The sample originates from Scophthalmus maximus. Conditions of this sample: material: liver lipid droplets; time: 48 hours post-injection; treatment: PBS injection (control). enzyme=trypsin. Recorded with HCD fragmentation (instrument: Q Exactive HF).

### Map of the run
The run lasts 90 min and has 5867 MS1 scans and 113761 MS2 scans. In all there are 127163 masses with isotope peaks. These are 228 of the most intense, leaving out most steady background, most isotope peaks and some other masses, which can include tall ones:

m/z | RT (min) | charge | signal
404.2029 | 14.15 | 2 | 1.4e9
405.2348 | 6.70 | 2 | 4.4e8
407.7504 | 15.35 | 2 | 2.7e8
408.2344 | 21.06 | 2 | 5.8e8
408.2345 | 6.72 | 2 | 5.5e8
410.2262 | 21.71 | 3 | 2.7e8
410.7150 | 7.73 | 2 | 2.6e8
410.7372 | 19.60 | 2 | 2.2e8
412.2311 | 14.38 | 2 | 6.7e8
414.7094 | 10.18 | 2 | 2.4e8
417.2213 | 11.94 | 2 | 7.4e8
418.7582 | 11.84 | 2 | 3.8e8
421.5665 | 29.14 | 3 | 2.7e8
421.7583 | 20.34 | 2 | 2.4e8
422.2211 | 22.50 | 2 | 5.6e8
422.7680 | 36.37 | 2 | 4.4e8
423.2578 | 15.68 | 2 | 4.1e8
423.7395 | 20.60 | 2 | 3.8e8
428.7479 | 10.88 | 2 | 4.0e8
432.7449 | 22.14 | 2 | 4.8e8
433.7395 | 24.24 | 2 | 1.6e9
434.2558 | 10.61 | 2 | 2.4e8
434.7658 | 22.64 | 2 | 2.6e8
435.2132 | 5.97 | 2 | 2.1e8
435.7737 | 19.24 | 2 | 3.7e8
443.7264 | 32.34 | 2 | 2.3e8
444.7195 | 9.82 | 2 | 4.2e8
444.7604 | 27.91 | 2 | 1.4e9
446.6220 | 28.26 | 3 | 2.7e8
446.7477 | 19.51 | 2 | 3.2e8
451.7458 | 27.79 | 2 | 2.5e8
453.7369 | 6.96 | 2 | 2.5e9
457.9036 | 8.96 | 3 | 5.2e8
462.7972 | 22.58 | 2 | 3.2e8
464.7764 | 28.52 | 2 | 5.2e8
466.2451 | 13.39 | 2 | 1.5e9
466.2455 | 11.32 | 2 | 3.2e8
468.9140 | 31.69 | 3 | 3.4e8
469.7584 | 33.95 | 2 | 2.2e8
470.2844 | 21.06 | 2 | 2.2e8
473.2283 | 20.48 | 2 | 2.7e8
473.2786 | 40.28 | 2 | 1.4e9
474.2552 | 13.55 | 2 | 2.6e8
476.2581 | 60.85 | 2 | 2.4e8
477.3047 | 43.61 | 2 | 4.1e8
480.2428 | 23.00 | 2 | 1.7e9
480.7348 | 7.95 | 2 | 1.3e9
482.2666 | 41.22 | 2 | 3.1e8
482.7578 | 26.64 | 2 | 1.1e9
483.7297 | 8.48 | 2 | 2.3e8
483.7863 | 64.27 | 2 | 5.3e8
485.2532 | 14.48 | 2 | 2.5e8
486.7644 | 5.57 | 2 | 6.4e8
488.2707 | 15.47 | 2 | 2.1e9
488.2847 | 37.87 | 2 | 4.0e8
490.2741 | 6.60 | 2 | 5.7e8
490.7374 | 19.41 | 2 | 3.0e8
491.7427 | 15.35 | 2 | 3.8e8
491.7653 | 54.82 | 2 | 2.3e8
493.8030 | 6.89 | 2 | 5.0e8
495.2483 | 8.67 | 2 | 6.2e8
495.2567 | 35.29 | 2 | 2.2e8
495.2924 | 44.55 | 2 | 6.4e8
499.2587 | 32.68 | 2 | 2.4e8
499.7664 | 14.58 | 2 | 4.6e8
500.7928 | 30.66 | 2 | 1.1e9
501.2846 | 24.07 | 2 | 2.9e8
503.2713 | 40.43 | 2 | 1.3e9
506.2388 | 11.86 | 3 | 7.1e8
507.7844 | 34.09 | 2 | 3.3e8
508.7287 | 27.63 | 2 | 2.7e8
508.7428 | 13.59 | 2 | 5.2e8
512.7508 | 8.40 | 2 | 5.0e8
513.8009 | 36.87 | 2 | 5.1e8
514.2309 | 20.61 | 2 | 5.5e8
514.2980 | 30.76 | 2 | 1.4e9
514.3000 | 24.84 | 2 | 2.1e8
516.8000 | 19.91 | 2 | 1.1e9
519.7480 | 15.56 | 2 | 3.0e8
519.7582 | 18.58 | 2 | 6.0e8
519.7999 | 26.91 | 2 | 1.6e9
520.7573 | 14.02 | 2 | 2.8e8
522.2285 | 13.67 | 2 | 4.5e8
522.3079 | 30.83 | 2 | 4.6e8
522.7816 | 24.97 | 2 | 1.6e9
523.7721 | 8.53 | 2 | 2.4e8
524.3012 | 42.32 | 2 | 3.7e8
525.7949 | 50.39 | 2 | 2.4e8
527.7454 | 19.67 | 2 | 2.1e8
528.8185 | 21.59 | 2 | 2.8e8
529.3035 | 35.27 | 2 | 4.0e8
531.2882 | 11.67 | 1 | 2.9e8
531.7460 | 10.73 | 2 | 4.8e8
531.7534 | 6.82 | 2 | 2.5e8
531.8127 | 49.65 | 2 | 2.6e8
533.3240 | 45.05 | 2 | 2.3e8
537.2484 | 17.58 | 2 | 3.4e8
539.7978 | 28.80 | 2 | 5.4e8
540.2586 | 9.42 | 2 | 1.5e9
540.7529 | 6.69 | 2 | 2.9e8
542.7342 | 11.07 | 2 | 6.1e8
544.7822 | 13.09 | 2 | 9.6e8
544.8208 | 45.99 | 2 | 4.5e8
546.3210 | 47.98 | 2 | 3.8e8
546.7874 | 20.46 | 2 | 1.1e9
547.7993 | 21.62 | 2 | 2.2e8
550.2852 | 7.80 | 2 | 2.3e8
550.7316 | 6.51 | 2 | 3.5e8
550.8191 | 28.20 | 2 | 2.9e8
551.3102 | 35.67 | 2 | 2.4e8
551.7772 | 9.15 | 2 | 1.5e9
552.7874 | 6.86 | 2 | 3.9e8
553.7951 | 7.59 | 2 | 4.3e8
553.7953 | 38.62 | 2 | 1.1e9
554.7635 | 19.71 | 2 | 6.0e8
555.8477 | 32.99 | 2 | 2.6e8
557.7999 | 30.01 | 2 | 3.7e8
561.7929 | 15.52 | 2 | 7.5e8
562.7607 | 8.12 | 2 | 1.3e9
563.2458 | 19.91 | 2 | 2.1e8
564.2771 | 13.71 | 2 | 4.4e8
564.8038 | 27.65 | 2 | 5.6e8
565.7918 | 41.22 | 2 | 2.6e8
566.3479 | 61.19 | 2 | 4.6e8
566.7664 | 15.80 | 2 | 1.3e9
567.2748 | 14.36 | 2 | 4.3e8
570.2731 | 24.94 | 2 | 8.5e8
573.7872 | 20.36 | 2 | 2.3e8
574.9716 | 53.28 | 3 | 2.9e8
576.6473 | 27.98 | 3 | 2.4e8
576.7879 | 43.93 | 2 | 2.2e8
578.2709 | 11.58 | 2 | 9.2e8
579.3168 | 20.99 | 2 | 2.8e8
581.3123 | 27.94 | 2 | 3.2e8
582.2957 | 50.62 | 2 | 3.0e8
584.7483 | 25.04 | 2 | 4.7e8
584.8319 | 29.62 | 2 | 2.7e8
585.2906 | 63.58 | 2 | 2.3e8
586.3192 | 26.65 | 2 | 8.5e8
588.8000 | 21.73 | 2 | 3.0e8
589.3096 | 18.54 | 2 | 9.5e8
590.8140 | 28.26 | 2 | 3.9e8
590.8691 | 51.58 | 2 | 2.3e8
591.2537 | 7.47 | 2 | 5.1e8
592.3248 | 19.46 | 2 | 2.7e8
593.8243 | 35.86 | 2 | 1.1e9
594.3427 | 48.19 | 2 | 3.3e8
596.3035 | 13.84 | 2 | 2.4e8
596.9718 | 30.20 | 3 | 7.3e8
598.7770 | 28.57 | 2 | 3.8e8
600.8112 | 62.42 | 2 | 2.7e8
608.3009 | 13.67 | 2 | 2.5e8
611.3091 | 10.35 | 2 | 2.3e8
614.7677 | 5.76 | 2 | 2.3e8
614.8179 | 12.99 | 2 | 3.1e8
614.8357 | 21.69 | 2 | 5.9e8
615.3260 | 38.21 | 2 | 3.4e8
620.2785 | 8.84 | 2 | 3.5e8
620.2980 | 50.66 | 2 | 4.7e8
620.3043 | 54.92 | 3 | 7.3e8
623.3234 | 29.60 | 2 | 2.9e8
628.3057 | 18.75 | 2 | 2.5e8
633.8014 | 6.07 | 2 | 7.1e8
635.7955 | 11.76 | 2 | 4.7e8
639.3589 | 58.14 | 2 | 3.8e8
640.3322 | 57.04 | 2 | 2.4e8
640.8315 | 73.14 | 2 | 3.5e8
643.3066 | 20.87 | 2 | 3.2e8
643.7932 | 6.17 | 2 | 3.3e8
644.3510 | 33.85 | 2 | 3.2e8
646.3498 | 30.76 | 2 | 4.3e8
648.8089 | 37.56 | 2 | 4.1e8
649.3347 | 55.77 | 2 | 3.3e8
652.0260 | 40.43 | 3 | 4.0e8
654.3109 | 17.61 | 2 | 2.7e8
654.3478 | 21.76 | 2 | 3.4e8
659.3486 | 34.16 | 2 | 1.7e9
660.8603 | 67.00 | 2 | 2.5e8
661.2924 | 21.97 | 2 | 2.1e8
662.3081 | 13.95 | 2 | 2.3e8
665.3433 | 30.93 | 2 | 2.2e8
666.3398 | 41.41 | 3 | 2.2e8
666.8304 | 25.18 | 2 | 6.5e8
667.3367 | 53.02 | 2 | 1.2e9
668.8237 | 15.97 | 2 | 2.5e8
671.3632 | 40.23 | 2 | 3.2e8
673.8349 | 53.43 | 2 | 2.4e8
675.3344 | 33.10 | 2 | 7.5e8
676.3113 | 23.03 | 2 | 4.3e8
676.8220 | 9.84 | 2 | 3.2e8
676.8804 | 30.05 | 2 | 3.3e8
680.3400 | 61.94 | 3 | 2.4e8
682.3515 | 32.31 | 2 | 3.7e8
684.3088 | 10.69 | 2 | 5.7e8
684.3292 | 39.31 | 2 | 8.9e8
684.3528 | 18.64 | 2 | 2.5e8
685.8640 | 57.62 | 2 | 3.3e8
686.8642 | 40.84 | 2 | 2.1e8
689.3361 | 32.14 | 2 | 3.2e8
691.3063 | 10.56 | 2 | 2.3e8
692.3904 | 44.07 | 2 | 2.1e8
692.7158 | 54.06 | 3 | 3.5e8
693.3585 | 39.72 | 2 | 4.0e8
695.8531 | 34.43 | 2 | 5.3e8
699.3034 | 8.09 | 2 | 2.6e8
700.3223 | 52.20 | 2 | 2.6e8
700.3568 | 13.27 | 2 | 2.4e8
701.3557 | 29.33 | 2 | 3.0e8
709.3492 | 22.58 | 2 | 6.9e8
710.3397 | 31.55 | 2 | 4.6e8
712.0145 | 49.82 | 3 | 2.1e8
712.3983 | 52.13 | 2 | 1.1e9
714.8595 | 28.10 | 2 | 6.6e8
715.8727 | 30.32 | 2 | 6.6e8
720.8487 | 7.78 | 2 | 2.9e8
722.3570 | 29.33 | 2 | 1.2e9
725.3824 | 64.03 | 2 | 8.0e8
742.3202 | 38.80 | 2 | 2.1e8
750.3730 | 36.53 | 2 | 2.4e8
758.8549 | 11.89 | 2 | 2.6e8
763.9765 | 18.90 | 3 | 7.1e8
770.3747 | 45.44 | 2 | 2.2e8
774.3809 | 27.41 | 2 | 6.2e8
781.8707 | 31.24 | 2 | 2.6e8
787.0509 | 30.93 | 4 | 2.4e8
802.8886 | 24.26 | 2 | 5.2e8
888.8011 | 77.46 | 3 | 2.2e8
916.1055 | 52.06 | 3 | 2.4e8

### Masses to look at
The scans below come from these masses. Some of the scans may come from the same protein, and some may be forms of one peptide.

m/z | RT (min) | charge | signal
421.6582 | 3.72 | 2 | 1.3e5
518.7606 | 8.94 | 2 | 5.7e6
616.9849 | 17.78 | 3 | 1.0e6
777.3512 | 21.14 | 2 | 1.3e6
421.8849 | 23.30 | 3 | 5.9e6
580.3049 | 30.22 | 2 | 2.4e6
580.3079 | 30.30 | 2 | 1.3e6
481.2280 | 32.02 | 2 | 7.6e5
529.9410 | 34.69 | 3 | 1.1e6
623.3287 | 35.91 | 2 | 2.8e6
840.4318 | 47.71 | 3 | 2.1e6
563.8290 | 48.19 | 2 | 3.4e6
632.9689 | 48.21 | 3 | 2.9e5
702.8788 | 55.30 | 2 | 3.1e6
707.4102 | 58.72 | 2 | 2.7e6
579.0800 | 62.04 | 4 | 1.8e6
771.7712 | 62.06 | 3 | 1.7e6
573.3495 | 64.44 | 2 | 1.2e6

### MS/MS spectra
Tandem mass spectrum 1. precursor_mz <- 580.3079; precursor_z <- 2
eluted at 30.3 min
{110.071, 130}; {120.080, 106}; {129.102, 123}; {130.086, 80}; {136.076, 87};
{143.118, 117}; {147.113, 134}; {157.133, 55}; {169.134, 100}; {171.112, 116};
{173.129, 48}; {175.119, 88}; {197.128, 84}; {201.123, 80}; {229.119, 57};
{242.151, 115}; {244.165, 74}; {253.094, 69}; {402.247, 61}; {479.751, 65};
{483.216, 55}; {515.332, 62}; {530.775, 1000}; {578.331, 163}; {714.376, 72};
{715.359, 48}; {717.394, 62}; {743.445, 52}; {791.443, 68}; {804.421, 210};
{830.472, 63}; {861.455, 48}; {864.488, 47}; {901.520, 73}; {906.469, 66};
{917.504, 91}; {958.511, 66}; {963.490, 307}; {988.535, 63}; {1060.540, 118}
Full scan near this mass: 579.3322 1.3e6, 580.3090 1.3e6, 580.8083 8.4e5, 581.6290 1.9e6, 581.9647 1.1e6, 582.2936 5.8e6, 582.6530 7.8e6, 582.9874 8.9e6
Fragment annotation: 175.119 y1, 901.520 y8, 830.472 y7, 515.332 y4, 402.247 y3, 743.445 y6
Top candidate: EEASDLLLNR 0.90

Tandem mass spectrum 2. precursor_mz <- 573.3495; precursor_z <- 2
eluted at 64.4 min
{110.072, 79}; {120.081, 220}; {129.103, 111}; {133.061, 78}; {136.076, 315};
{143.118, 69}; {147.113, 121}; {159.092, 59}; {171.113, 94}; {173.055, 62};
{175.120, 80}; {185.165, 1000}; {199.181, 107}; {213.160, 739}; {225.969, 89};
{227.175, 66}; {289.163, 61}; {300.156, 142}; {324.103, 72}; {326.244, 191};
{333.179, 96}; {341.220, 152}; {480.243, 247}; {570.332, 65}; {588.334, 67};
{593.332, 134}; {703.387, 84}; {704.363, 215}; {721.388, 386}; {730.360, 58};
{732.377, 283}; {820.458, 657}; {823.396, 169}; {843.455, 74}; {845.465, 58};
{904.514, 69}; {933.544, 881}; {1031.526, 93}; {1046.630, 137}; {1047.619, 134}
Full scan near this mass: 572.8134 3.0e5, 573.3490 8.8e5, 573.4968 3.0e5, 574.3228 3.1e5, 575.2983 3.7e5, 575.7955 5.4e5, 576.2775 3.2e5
Fragment annotation: 185.165 a2, 933.544 y8, 213.160 b2, 820.458 y7, 721.388 y6, 480.243 y4, 120.081 imm F, 704.363 y6-NH3, 326.244 b3, 341.220 internal-LVQ, 1046.630 y9, 593.332 y5, 147.113 y1, 129.103 y1-H2O, 199.181 internal-LL-CO, 333.179 y3, 703.387 y6-H2O, 227.175 internal-LL
Top candidate: VLLVQIFGEK 0.99

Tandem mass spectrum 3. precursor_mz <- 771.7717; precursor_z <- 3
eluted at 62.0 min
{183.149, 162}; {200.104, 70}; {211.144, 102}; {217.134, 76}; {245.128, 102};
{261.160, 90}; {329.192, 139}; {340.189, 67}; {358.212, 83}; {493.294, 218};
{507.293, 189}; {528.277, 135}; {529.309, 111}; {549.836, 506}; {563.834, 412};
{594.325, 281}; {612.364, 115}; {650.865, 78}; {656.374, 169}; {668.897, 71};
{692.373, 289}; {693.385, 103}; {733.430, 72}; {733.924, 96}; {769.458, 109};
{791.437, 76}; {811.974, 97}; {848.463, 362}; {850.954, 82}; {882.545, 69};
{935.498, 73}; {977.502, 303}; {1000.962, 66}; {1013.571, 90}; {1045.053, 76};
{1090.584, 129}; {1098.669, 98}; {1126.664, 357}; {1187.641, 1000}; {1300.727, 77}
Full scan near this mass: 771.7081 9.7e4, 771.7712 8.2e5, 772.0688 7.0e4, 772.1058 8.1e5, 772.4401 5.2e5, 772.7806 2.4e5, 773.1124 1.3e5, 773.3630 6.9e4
Fragment annotation: 1187.641 y11, 563.834 b9(2+), 848.463 y8, 1126.664 b9, 977.502 y9, 692.373 y6, 594.325 y11(2+), 507.293 b8(2+), 656.374 b5, 183.149 internal-LP-CO, 329.192 y3, 528.277 b4, 1090.584 y10, 612.364 b10(2+), 529.309 y5, 245.128 internal-PF, 211.144 internal-LP, 1098.669 a9, 261.160 internal-FL, 1013.571 b8, 358.212 internal-PFL, 650.865 y12(2+), 1300.727 y12, 217.134 internal-PF-CO, 791.437 y7, 733.430 b12(2+), 668.897 b11(2+), 340.189 internal-PIE
Top candidate: RELEKPFLLPIEGVYSIPGR 0.99

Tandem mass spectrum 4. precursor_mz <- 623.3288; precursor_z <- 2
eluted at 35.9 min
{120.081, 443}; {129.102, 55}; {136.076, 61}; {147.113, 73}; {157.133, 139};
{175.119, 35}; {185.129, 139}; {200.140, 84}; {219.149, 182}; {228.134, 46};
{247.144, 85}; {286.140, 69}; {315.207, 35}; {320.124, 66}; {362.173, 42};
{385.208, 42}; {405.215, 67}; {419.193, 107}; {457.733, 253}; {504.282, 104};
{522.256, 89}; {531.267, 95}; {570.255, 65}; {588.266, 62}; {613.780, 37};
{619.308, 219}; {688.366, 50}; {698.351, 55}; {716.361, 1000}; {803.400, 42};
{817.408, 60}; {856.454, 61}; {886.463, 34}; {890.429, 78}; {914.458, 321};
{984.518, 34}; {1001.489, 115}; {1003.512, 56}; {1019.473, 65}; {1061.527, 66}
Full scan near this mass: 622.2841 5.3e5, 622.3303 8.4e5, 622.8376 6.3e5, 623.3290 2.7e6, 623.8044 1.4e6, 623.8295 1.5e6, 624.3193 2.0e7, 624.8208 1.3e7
Fragment annotation: 120.081 imm F, 914.458 y8, 457.733 y8(2+), 157.133 a2, 185.129 b2, 531.267 y9(2+), 522.256 y9-H2O(2+), 147.113 y1, 1061.527 y9, 817.408 y7, 129.102 y1-H2O, 688.366 y6
Top candidate: ALFPENLNAEK 0.99
Further peaks fit a co-eluting peptide: VFDGIPPPYDK, 2+, precursor 624.32. Ions: 247.144 b2, 362.173 b3, 419.193 b4, 619.308 y5, 716.361 y6, 886.463 y8, 1001.489 y9

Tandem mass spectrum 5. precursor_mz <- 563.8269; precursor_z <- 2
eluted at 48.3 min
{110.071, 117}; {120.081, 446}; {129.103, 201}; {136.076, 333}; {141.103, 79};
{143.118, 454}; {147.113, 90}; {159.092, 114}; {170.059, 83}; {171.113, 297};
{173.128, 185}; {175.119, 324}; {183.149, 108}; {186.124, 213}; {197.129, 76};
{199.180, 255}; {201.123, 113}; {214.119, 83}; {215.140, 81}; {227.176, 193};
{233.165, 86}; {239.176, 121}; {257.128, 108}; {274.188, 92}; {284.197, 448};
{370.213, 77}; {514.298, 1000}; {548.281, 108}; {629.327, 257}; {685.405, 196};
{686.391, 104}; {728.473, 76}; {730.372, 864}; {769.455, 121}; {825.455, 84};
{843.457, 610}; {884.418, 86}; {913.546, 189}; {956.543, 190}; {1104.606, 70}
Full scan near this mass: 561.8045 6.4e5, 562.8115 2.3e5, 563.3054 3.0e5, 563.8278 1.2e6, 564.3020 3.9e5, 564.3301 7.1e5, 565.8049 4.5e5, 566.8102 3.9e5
Fragment annotation: 514.298 y4, 730.372 y6, 843.457 y7, 143.118 a2, 284.197 b3, 175.119 y1, 171.113 b2, 629.327 y5, 199.180 internal-LL-CO, 227.176 internal-LL, 956.543 y8, 825.455 y7-H2O, 215.140 internal-LT, 197.129 internal-LT-H2O
Top candidate: GLLLTDPIER 0.65; else GLLITDPIER 0.30

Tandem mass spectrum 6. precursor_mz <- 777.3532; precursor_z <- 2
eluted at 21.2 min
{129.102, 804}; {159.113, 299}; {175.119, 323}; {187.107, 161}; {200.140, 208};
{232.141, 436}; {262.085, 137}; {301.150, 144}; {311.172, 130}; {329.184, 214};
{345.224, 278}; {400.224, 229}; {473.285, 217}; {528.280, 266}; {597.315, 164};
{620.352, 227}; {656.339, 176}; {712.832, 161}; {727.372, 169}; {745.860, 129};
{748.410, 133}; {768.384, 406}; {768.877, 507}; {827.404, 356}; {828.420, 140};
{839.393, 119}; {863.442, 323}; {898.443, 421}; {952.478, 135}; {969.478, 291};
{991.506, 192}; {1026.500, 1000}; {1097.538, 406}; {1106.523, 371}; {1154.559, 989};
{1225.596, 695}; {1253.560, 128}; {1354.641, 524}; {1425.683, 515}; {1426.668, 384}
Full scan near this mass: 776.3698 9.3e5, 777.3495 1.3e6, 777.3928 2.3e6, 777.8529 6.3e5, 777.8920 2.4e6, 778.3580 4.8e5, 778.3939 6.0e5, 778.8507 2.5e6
Fragment annotation: 232.141 y2, 1106.523 y9, 175.119 y1, 863.442 y7, 159.113 a2, 345.224 y3, 620.352 y5, 473.285 y4, 991.506 y8, 187.107 b2, 301.150 b3, 748.410 y6, 1253.560 y10
Top candidate: SVNM(+15.99)DQDQFQLGR 0.99
Further peaks fit a co-eluting peptide: KAEAGAGAATEFQFR, 2+, precursor 777.39. Ions: 200.140 b2, 329.184 b3, 528.280 b6, 597.315 y4, 656.339 b8, 727.372 b9, 827.404 y6, 828.420 b10, 898.443 y7, 969.478 y8, 1026.500 y9, 1097.538 y10, 1154.559 y11, 1225.596 y12, 1354.641 y13, 1425.683 y14

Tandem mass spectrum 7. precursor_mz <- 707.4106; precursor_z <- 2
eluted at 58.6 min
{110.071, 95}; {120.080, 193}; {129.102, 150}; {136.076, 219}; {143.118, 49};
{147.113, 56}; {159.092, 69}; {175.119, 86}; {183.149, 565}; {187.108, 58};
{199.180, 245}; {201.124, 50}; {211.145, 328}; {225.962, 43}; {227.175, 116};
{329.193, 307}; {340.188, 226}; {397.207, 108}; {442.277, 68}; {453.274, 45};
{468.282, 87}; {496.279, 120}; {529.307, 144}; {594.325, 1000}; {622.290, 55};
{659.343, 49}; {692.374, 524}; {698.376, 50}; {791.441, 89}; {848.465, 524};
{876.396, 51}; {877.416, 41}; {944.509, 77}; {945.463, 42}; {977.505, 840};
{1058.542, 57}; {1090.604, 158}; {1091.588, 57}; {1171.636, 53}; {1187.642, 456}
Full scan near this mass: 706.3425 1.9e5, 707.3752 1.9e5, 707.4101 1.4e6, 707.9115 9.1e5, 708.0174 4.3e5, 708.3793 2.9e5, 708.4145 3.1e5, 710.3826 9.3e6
Against scan 3, the neutral mass is about 899.49 Da lighter. Recurring here: scan 3's y3, y5, y6, y7, y8, y9, y11 and y11(2+). Shifted by that mass: scan 3's b9 to 227.175 (b2 here).
Fragment annotation: 594.325 y11(2+), 977.505 y9, 183.149 internal-LP-CO, 692.374 y6, 848.465 y8, 1187.642 y11, 211.145 internal-LP, 329.193 y3, 199.180 a2, 340.188 internal-PIE, 136.076 imm Y, 529.307 y5, 496.279 internal-PIEGV, 227.175 b2, 397.207 internal-PIEG, 791.441 y7, 175.119 y1, 442.277 y4, 201.124 internal-SI, 659.343 internal-PIEGVY, 453.274 internal-LPIE
Top candidate: LLPIEGVYSIPGR 0.99

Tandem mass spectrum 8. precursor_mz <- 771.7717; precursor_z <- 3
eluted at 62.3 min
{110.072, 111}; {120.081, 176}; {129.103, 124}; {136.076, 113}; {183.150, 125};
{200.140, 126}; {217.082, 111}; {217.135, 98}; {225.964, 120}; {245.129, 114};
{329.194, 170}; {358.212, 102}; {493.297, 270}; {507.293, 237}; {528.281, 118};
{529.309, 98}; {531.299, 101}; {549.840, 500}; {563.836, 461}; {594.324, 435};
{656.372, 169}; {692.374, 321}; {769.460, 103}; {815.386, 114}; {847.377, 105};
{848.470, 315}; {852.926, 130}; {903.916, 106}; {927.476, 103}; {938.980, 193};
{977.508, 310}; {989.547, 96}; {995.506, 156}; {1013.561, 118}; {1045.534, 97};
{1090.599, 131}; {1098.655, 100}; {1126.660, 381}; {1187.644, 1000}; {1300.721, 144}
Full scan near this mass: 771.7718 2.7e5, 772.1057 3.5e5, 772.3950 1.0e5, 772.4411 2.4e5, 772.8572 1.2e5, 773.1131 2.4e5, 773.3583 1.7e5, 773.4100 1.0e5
The same precursor as scan 3 and at about the same time. Shared peaks include scan 3's y5, y6, y8, y9, y10, y11, y11(2+) and y12.
Fragment annotation: 1187.644 y11, 563.836 b9(2+), 594.324 y11(2+), 1126.660 b9, 692.374 y6, 848.470 y8, 977.508 y9, 507.293 b8(2+), 120.081 imm F, 329.194 y3, 656.372 b5, 1300.721 y12, 1090.599 y10, 528.281 b4, 245.129 internal-PF, 136.076 imm Y, 358.212 internal-PFL, 217.135 internal-PF-CO, 529.309 y5
Top candidate: RELEKPFLLPIEGVYSIPGR 0.99

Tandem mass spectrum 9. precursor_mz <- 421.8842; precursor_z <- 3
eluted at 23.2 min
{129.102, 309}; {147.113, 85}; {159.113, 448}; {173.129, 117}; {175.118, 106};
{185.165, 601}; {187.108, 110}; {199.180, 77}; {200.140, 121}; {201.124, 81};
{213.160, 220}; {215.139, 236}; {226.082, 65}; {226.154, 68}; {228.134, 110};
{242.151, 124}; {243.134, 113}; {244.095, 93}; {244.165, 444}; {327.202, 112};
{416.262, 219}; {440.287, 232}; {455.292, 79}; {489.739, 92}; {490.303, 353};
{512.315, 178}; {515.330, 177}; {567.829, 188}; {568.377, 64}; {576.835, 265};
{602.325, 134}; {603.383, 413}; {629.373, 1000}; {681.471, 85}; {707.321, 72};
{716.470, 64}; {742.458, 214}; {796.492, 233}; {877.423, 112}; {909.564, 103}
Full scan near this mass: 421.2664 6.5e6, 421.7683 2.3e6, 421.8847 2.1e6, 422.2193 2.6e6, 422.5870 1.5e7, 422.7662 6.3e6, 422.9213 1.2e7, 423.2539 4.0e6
Fragment annotation: 159.113 a2, 129.102 y1-H2O, 877.423 y7, 187.108 b2, 489.739 y8(2+), 147.113 y1, 707.321 y5
Top candidate: SVVTGIEM(+15.99)FHK 0.90

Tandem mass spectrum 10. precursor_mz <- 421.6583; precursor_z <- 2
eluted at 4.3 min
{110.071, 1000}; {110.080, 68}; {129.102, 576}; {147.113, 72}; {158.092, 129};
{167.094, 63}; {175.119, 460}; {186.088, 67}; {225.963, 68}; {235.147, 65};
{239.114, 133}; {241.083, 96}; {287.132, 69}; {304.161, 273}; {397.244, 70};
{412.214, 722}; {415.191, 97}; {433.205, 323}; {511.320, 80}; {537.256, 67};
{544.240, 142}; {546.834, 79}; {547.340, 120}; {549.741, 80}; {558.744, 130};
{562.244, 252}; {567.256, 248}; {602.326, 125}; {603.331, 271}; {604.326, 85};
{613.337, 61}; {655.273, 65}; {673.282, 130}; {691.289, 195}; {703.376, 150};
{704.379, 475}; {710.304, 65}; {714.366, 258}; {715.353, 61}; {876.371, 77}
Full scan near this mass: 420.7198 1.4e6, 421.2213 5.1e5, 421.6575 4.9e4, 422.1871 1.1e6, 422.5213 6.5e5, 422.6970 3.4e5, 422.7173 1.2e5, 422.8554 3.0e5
Fragment annotation: nothing assigned
Top candidate: unknown

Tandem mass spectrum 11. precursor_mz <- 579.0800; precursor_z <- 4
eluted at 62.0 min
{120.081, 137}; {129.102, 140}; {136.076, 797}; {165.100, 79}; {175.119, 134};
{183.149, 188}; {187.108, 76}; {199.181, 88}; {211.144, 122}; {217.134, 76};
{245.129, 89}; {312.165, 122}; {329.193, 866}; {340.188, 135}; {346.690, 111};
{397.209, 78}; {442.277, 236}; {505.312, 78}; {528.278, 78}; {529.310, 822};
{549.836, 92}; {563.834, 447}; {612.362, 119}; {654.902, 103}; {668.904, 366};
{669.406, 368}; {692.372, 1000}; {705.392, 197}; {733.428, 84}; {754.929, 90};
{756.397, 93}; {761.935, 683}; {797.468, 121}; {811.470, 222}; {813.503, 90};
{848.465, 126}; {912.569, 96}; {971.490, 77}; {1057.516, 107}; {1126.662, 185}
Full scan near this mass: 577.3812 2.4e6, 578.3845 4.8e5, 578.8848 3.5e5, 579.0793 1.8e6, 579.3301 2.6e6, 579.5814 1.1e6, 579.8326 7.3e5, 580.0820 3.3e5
The same neutral mass as scan 3, at another charge and at about the same time. Recurring here: that scan's b9(2+), b10(2+), b11(2+), b12(2+), y3, y5, y6 and y8.
Fragment annotation: 692.372 y6, 329.193 y3, 529.310 y5, 136.076 imm Y, 761.935 b13(2+), 563.834 b9(2+), 669.406 b11(2+)+i, 668.904 b11(2+), 442.277 y4, 811.470 b14(2+), 183.149 internal-LP-CO, 1126.662 b9, 120.081 imm F, 340.188 internal-PIE, 175.119 y1, 848.465 y8, 312.165 y3-NH3, 211.144 internal-LP, 612.362 b10(2+), 346.690 y6(2+), 245.129 internal-PF, 733.428 b12(2+), 165.100 y3(2+), 397.209 internal-PIEG, 528.278 b4, 217.134 internal-PF-CO
Top candidate: RELEKPFLLPIEGVYSIPGR 0.99

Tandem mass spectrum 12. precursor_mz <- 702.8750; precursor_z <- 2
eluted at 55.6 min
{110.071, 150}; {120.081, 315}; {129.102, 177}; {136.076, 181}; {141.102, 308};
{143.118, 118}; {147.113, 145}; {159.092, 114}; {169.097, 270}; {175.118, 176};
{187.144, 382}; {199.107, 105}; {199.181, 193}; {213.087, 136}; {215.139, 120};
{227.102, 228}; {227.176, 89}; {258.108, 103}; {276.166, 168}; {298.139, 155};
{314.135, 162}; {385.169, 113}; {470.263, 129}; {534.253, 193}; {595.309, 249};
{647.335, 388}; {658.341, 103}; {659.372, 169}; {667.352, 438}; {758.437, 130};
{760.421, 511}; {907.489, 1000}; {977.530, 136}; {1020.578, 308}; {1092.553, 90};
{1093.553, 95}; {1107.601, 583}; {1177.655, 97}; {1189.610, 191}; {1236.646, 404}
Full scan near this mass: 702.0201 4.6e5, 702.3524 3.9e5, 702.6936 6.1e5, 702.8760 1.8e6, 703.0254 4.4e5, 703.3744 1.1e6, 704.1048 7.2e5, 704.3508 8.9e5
Fragment annotation: 907.489 y7, 1107.601 y9, 760.421 y6, 667.352 y11(2+), 1236.646 y10, 647.335 y5, 120.081 imm F, 141.102 a2, 1020.578 y8, 169.097 b2, 227.102 internal-PE, 199.181 internal-LL-CO, 534.253 y4, 175.118 y1, 276.166 y2, 314.135 internal-PES, 298.139 b3, 385.169 b4, 199.107 internal-PE-CO, 658.341 y11-H2O(2+), 227.176 internal-LL
Top candidate: APESLFLLEETR 0.99

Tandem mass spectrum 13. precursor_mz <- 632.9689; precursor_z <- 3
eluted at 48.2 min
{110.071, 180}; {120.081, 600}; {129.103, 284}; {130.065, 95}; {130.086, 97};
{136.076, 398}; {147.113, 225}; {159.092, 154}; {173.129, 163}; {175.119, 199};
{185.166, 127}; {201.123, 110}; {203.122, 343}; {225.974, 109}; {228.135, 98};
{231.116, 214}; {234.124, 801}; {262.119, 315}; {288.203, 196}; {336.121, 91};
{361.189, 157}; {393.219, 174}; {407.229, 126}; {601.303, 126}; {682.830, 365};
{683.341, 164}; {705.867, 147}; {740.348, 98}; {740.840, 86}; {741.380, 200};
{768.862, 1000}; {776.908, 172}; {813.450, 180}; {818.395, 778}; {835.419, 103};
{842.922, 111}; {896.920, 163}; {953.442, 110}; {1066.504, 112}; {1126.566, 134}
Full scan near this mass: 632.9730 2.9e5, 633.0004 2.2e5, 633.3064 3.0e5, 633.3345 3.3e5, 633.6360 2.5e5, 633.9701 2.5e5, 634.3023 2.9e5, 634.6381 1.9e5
Fragment annotation: 768.862 y13(2+), 234.124 a2, 818.395 y14(2+), 120.081 imm F, 136.076 imm Y, 682.830 y11(2+), 262.119 b2, 175.119 y1, 288.203 y2, 393.219 y6(2+), 361.189 b3, 601.303 y10(2+), 740.348 y12(2+), 336.121 internal-GDY, 740.840 b13(2+)
Top candidate: NFVGDYLGMDDRPELR 0.99

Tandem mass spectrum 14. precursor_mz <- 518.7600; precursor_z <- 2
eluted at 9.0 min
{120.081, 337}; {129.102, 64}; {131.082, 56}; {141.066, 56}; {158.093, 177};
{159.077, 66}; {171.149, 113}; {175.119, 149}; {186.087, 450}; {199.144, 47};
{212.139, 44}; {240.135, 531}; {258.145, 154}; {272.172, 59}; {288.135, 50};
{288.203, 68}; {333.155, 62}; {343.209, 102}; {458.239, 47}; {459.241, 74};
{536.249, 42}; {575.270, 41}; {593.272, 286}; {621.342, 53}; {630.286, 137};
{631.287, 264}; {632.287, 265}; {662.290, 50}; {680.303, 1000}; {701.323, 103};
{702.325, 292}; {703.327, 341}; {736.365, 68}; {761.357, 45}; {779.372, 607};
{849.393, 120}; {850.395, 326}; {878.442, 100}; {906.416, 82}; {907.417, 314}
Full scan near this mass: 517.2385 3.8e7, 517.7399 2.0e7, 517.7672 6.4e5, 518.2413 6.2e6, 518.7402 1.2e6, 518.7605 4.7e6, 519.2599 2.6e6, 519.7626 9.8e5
Fragment annotation: 680.303 y6, 779.372 y7, 240.135 b3-H2O, 593.272 y5, 158.093 y1-NH3, 258.145 b3, 175.119 y1, 171.149 internal-VV-CO, 878.442 y8, 159.077 b2, 141.066 b2-H2O, 131.082 a2, 662.290 y6-H2O, 288.135 y5-H2O(2+), 199.144 internal-VV, 761.357 y7-H2O, 536.249 y4
Top candidate: GTVVSGTMER 0.99

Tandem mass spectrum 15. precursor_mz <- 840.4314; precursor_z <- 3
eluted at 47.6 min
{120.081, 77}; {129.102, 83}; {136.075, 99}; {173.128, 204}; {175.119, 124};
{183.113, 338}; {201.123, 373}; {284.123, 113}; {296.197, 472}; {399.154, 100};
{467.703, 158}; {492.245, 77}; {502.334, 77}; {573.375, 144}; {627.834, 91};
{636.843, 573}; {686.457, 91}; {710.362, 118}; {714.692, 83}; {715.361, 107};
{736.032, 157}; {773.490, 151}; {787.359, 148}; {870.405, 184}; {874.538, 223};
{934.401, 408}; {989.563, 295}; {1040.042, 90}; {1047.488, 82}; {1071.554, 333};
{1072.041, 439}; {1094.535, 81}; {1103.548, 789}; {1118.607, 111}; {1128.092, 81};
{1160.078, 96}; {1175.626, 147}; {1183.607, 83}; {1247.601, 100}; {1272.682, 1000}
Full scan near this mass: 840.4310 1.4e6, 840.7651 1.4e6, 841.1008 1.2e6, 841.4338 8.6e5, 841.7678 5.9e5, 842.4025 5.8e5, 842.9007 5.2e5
Fragment annotation: 1272.682 y12, 1103.548 y20(2+), 636.843 y12(2+), 296.197 b3-H2O, 201.123 b2, 183.113 b2-H2O, 989.563 y9, 874.538 y8, 173.128 a2, 736.032 y20(3+), 773.490 y7, 1175.626 y11, 573.375 y5, 175.119 y1, 710.362 y13(2+), 284.123 internal-PAD, 1118.607 y10, 399.154 internal-PGED, 1247.601 b11, 1160.078 y21(2+), 627.834 y12-H2O(2+), 686.457 y6, 1183.607 b11-CH4SO, 1128.092 y21-CH4SO(2+), 1094.535 y20-H2O(2+), 502.334 y4, 492.245 b9-H2O(2+)
Top candidate: VTLPADKEM(+15.99)VM(+15.99)PGEDTSLALTLR 0.99

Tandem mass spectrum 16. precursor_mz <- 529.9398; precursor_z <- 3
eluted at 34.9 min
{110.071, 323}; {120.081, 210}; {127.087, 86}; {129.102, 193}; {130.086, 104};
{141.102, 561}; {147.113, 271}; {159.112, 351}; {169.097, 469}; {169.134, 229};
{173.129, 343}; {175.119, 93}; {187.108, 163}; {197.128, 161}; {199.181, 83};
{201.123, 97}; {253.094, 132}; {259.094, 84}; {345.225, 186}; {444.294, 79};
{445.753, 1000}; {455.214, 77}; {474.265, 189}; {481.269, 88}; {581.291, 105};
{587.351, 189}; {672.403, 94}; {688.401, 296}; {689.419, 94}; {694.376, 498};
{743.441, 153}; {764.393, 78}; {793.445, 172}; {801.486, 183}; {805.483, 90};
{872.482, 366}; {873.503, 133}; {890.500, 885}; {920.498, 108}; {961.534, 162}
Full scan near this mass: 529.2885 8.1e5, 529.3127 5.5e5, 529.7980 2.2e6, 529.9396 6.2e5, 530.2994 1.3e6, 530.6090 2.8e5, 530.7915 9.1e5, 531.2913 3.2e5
Fragment annotation: 173.129 a2, 110.071 imm H, 147.113 y1, 120.081 imm F, 129.102 y1-H2O, 130.086 y1-NH3, 201.123 b2
Top candidate: SLITHDDLFEQAAK 0.60; else KGIHVFDREC(+57.02)QAK 0.10; else other 0.30
Further peaks fit a co-eluting peptide: EELTLEGIR, 2+, precursor 530.29. Ions: 175.119 y1, 259.094 b2, 345.225 y3, 474.265 y4, 587.351 y5, 688.401 y6, 801.486 y7

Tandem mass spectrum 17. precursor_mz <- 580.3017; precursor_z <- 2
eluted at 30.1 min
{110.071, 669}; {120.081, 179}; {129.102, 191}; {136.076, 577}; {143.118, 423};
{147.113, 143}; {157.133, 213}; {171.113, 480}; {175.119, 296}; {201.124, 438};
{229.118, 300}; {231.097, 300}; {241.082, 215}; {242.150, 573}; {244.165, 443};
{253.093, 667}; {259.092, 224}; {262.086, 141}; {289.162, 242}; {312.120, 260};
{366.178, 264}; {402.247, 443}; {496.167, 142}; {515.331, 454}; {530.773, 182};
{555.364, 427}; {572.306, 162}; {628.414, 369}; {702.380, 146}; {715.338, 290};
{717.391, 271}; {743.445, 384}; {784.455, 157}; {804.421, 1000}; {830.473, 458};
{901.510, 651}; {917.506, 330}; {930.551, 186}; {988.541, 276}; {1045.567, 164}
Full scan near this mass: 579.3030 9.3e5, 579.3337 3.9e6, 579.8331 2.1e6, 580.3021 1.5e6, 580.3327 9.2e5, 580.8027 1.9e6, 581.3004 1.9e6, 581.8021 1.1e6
The same precursor as scan 1 and at about the same time. Recurring here: scan 1's y1, y3, y4, y6, y7 and y8.
Fragment annotation: 901.510 y8, 830.473 y7, 515.331 y4, 402.247 y3, 743.445 y6, 628.414 y5, 231.097 a2, 175.119 y1, 312.120 b3-H2O, 289.162 y2, 259.092 b2, 241.082 b2-H2O
Top candidate: EEASDLLLNR 0.99

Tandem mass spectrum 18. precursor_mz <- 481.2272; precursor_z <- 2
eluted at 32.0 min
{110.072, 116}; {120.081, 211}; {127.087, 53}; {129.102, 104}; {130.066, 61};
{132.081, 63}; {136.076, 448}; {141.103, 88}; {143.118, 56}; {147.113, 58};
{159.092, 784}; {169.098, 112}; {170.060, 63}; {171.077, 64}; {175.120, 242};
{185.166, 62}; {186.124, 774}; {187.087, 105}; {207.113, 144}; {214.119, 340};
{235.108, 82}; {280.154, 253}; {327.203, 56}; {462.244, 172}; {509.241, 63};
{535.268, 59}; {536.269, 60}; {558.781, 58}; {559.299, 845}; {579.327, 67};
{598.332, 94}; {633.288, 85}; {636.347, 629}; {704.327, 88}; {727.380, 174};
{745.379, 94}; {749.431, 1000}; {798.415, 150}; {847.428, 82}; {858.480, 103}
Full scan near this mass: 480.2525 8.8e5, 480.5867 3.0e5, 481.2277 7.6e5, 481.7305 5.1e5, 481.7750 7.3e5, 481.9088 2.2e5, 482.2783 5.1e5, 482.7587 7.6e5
Fragment annotation: 559.299 y4, 159.092 imm W, 280.154 y4(2+), 175.120 y1, 462.244 y3, 745.379 y5
Top candidate: ESWPTWR 0.65; else other 0.35
Further peaks fit a co-eluting peptide: NVLGGTVFR, 2+, precursor 481.77. Ions: 214.119 b2, 327.203 b3, 579.327 y5, 636.347 y6, 749.431 y7

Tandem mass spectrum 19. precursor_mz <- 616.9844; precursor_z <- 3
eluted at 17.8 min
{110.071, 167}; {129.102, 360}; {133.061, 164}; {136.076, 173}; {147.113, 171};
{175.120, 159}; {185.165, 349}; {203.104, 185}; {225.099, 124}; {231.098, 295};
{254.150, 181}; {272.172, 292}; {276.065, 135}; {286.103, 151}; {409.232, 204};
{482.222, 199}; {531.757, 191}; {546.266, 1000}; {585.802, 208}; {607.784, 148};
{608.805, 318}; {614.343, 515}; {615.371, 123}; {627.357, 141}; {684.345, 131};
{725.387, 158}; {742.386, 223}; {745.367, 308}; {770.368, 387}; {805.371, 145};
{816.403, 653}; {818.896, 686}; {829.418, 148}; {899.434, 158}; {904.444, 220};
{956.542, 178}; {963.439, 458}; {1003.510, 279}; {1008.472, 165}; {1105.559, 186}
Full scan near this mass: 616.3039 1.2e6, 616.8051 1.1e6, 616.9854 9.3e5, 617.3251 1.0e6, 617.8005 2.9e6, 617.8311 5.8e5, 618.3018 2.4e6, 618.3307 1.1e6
Fragment annotation: 546.266 y14(3+), 818.896 y14(2+), 770.368 y13(2+), 185.165 a2, 272.172 y2, 409.232 y3, 254.150 internal-VPG, 136.076 imm Y, 110.071 imm H, 175.120 y1, 684.345 y11(2+)
Top candidate: LVPGDIQRPDYADHPR 0.90

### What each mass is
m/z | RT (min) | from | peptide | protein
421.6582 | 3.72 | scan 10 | unlabelled | -
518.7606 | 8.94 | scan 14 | GTVVSGTMER | Elongation factor Tu (A0A6A4SIZ6)
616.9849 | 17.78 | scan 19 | LVPGDIQRPDYADHPR | metap1
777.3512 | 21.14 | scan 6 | SVNM(+15.99)DQDQFQLGR | Osteoclast-stimulating factor 1 (A0A6A4TJ34)
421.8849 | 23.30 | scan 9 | SVVTGIEM(+15.99)FHK | Elongation factor Tu (A0A6A4SIZ6)
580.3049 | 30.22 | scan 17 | EEASDLLLNR | Osteoclast-stimulating factor 1 (A0A6A4TJ34)
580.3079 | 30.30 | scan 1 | EEASDLLLNR | Osteoclast-stimulating factor 1 (A0A6A4TJ34)
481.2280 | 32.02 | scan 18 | ESWPTWR (uncertain) | Osteoclast-stimulating factor 1 (A0A6A4TJ34), if the peptide is right
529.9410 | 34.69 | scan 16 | SLITHDDLFEQAAK (uncertain) | Evolutionarily conserved signaling intermediate in Toll pathway, mitochondrial (A0A2U9AVR2), if the peptide is right
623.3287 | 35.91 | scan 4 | ALFPENLNAEK | Osteoclast-stimulating factor 1 (A0A6A4TJ34)
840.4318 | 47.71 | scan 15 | VTLPADKEM(+15.99)VM(+15.99)PGEDTSLALTLR | Elongation factor Tu (A0A6A4SIZ6)
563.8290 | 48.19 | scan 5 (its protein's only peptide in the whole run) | GLLLTDPIER (I or L uncertain) | Large ribosomal subunit protein uL10 (A0A6A4SJ09) (rests on one peptide)
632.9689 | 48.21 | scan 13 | NFVGDYLGMDDRPELR | Osteoclast-stimulating factor 1 (A0A6A4TJ34)
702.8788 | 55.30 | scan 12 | APESLFLLEETR | Osteoclast-stimulating factor 1 (A0A6A4TJ34)
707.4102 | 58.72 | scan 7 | LLPIEGVYSIPGR | Elongation factor Tu (A0A6A4SIZ6)
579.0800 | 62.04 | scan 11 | RELEKPFLLPIEGVYSIPGR | Elongation factor Tu (A0A6A4SIZ6)
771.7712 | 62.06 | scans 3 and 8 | RELEKPFLLPIEGVYSIPGR | Elongation factor Tu (A0A6A4SIZ6)
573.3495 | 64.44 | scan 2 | VLLVQIFGEK | Evolutionarily conserved signaling intermediate in Toll pathway, mitochondrial (A0A2U9AVR2)

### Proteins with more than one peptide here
- Scans 1, 4, 6, 12, 13 and 17: 5 peptides of Osteoclast-stimulating factor 1 (F2P81_004551, A0A6A4TJ34). These scans cover residues 556-566, 673-685, 692-703, 732-741 and 752-767 of its 1185 residues. Scan 18 may belong here too.
- Scans 3, 7, 8, 9, 11, 14 and 15: 5 peptides of Elongation factor Tu (F2P81_014855, A0A6A4SIZ6). These scans cover residues 295-324, 344-354 and 432-454 of its 494 residues.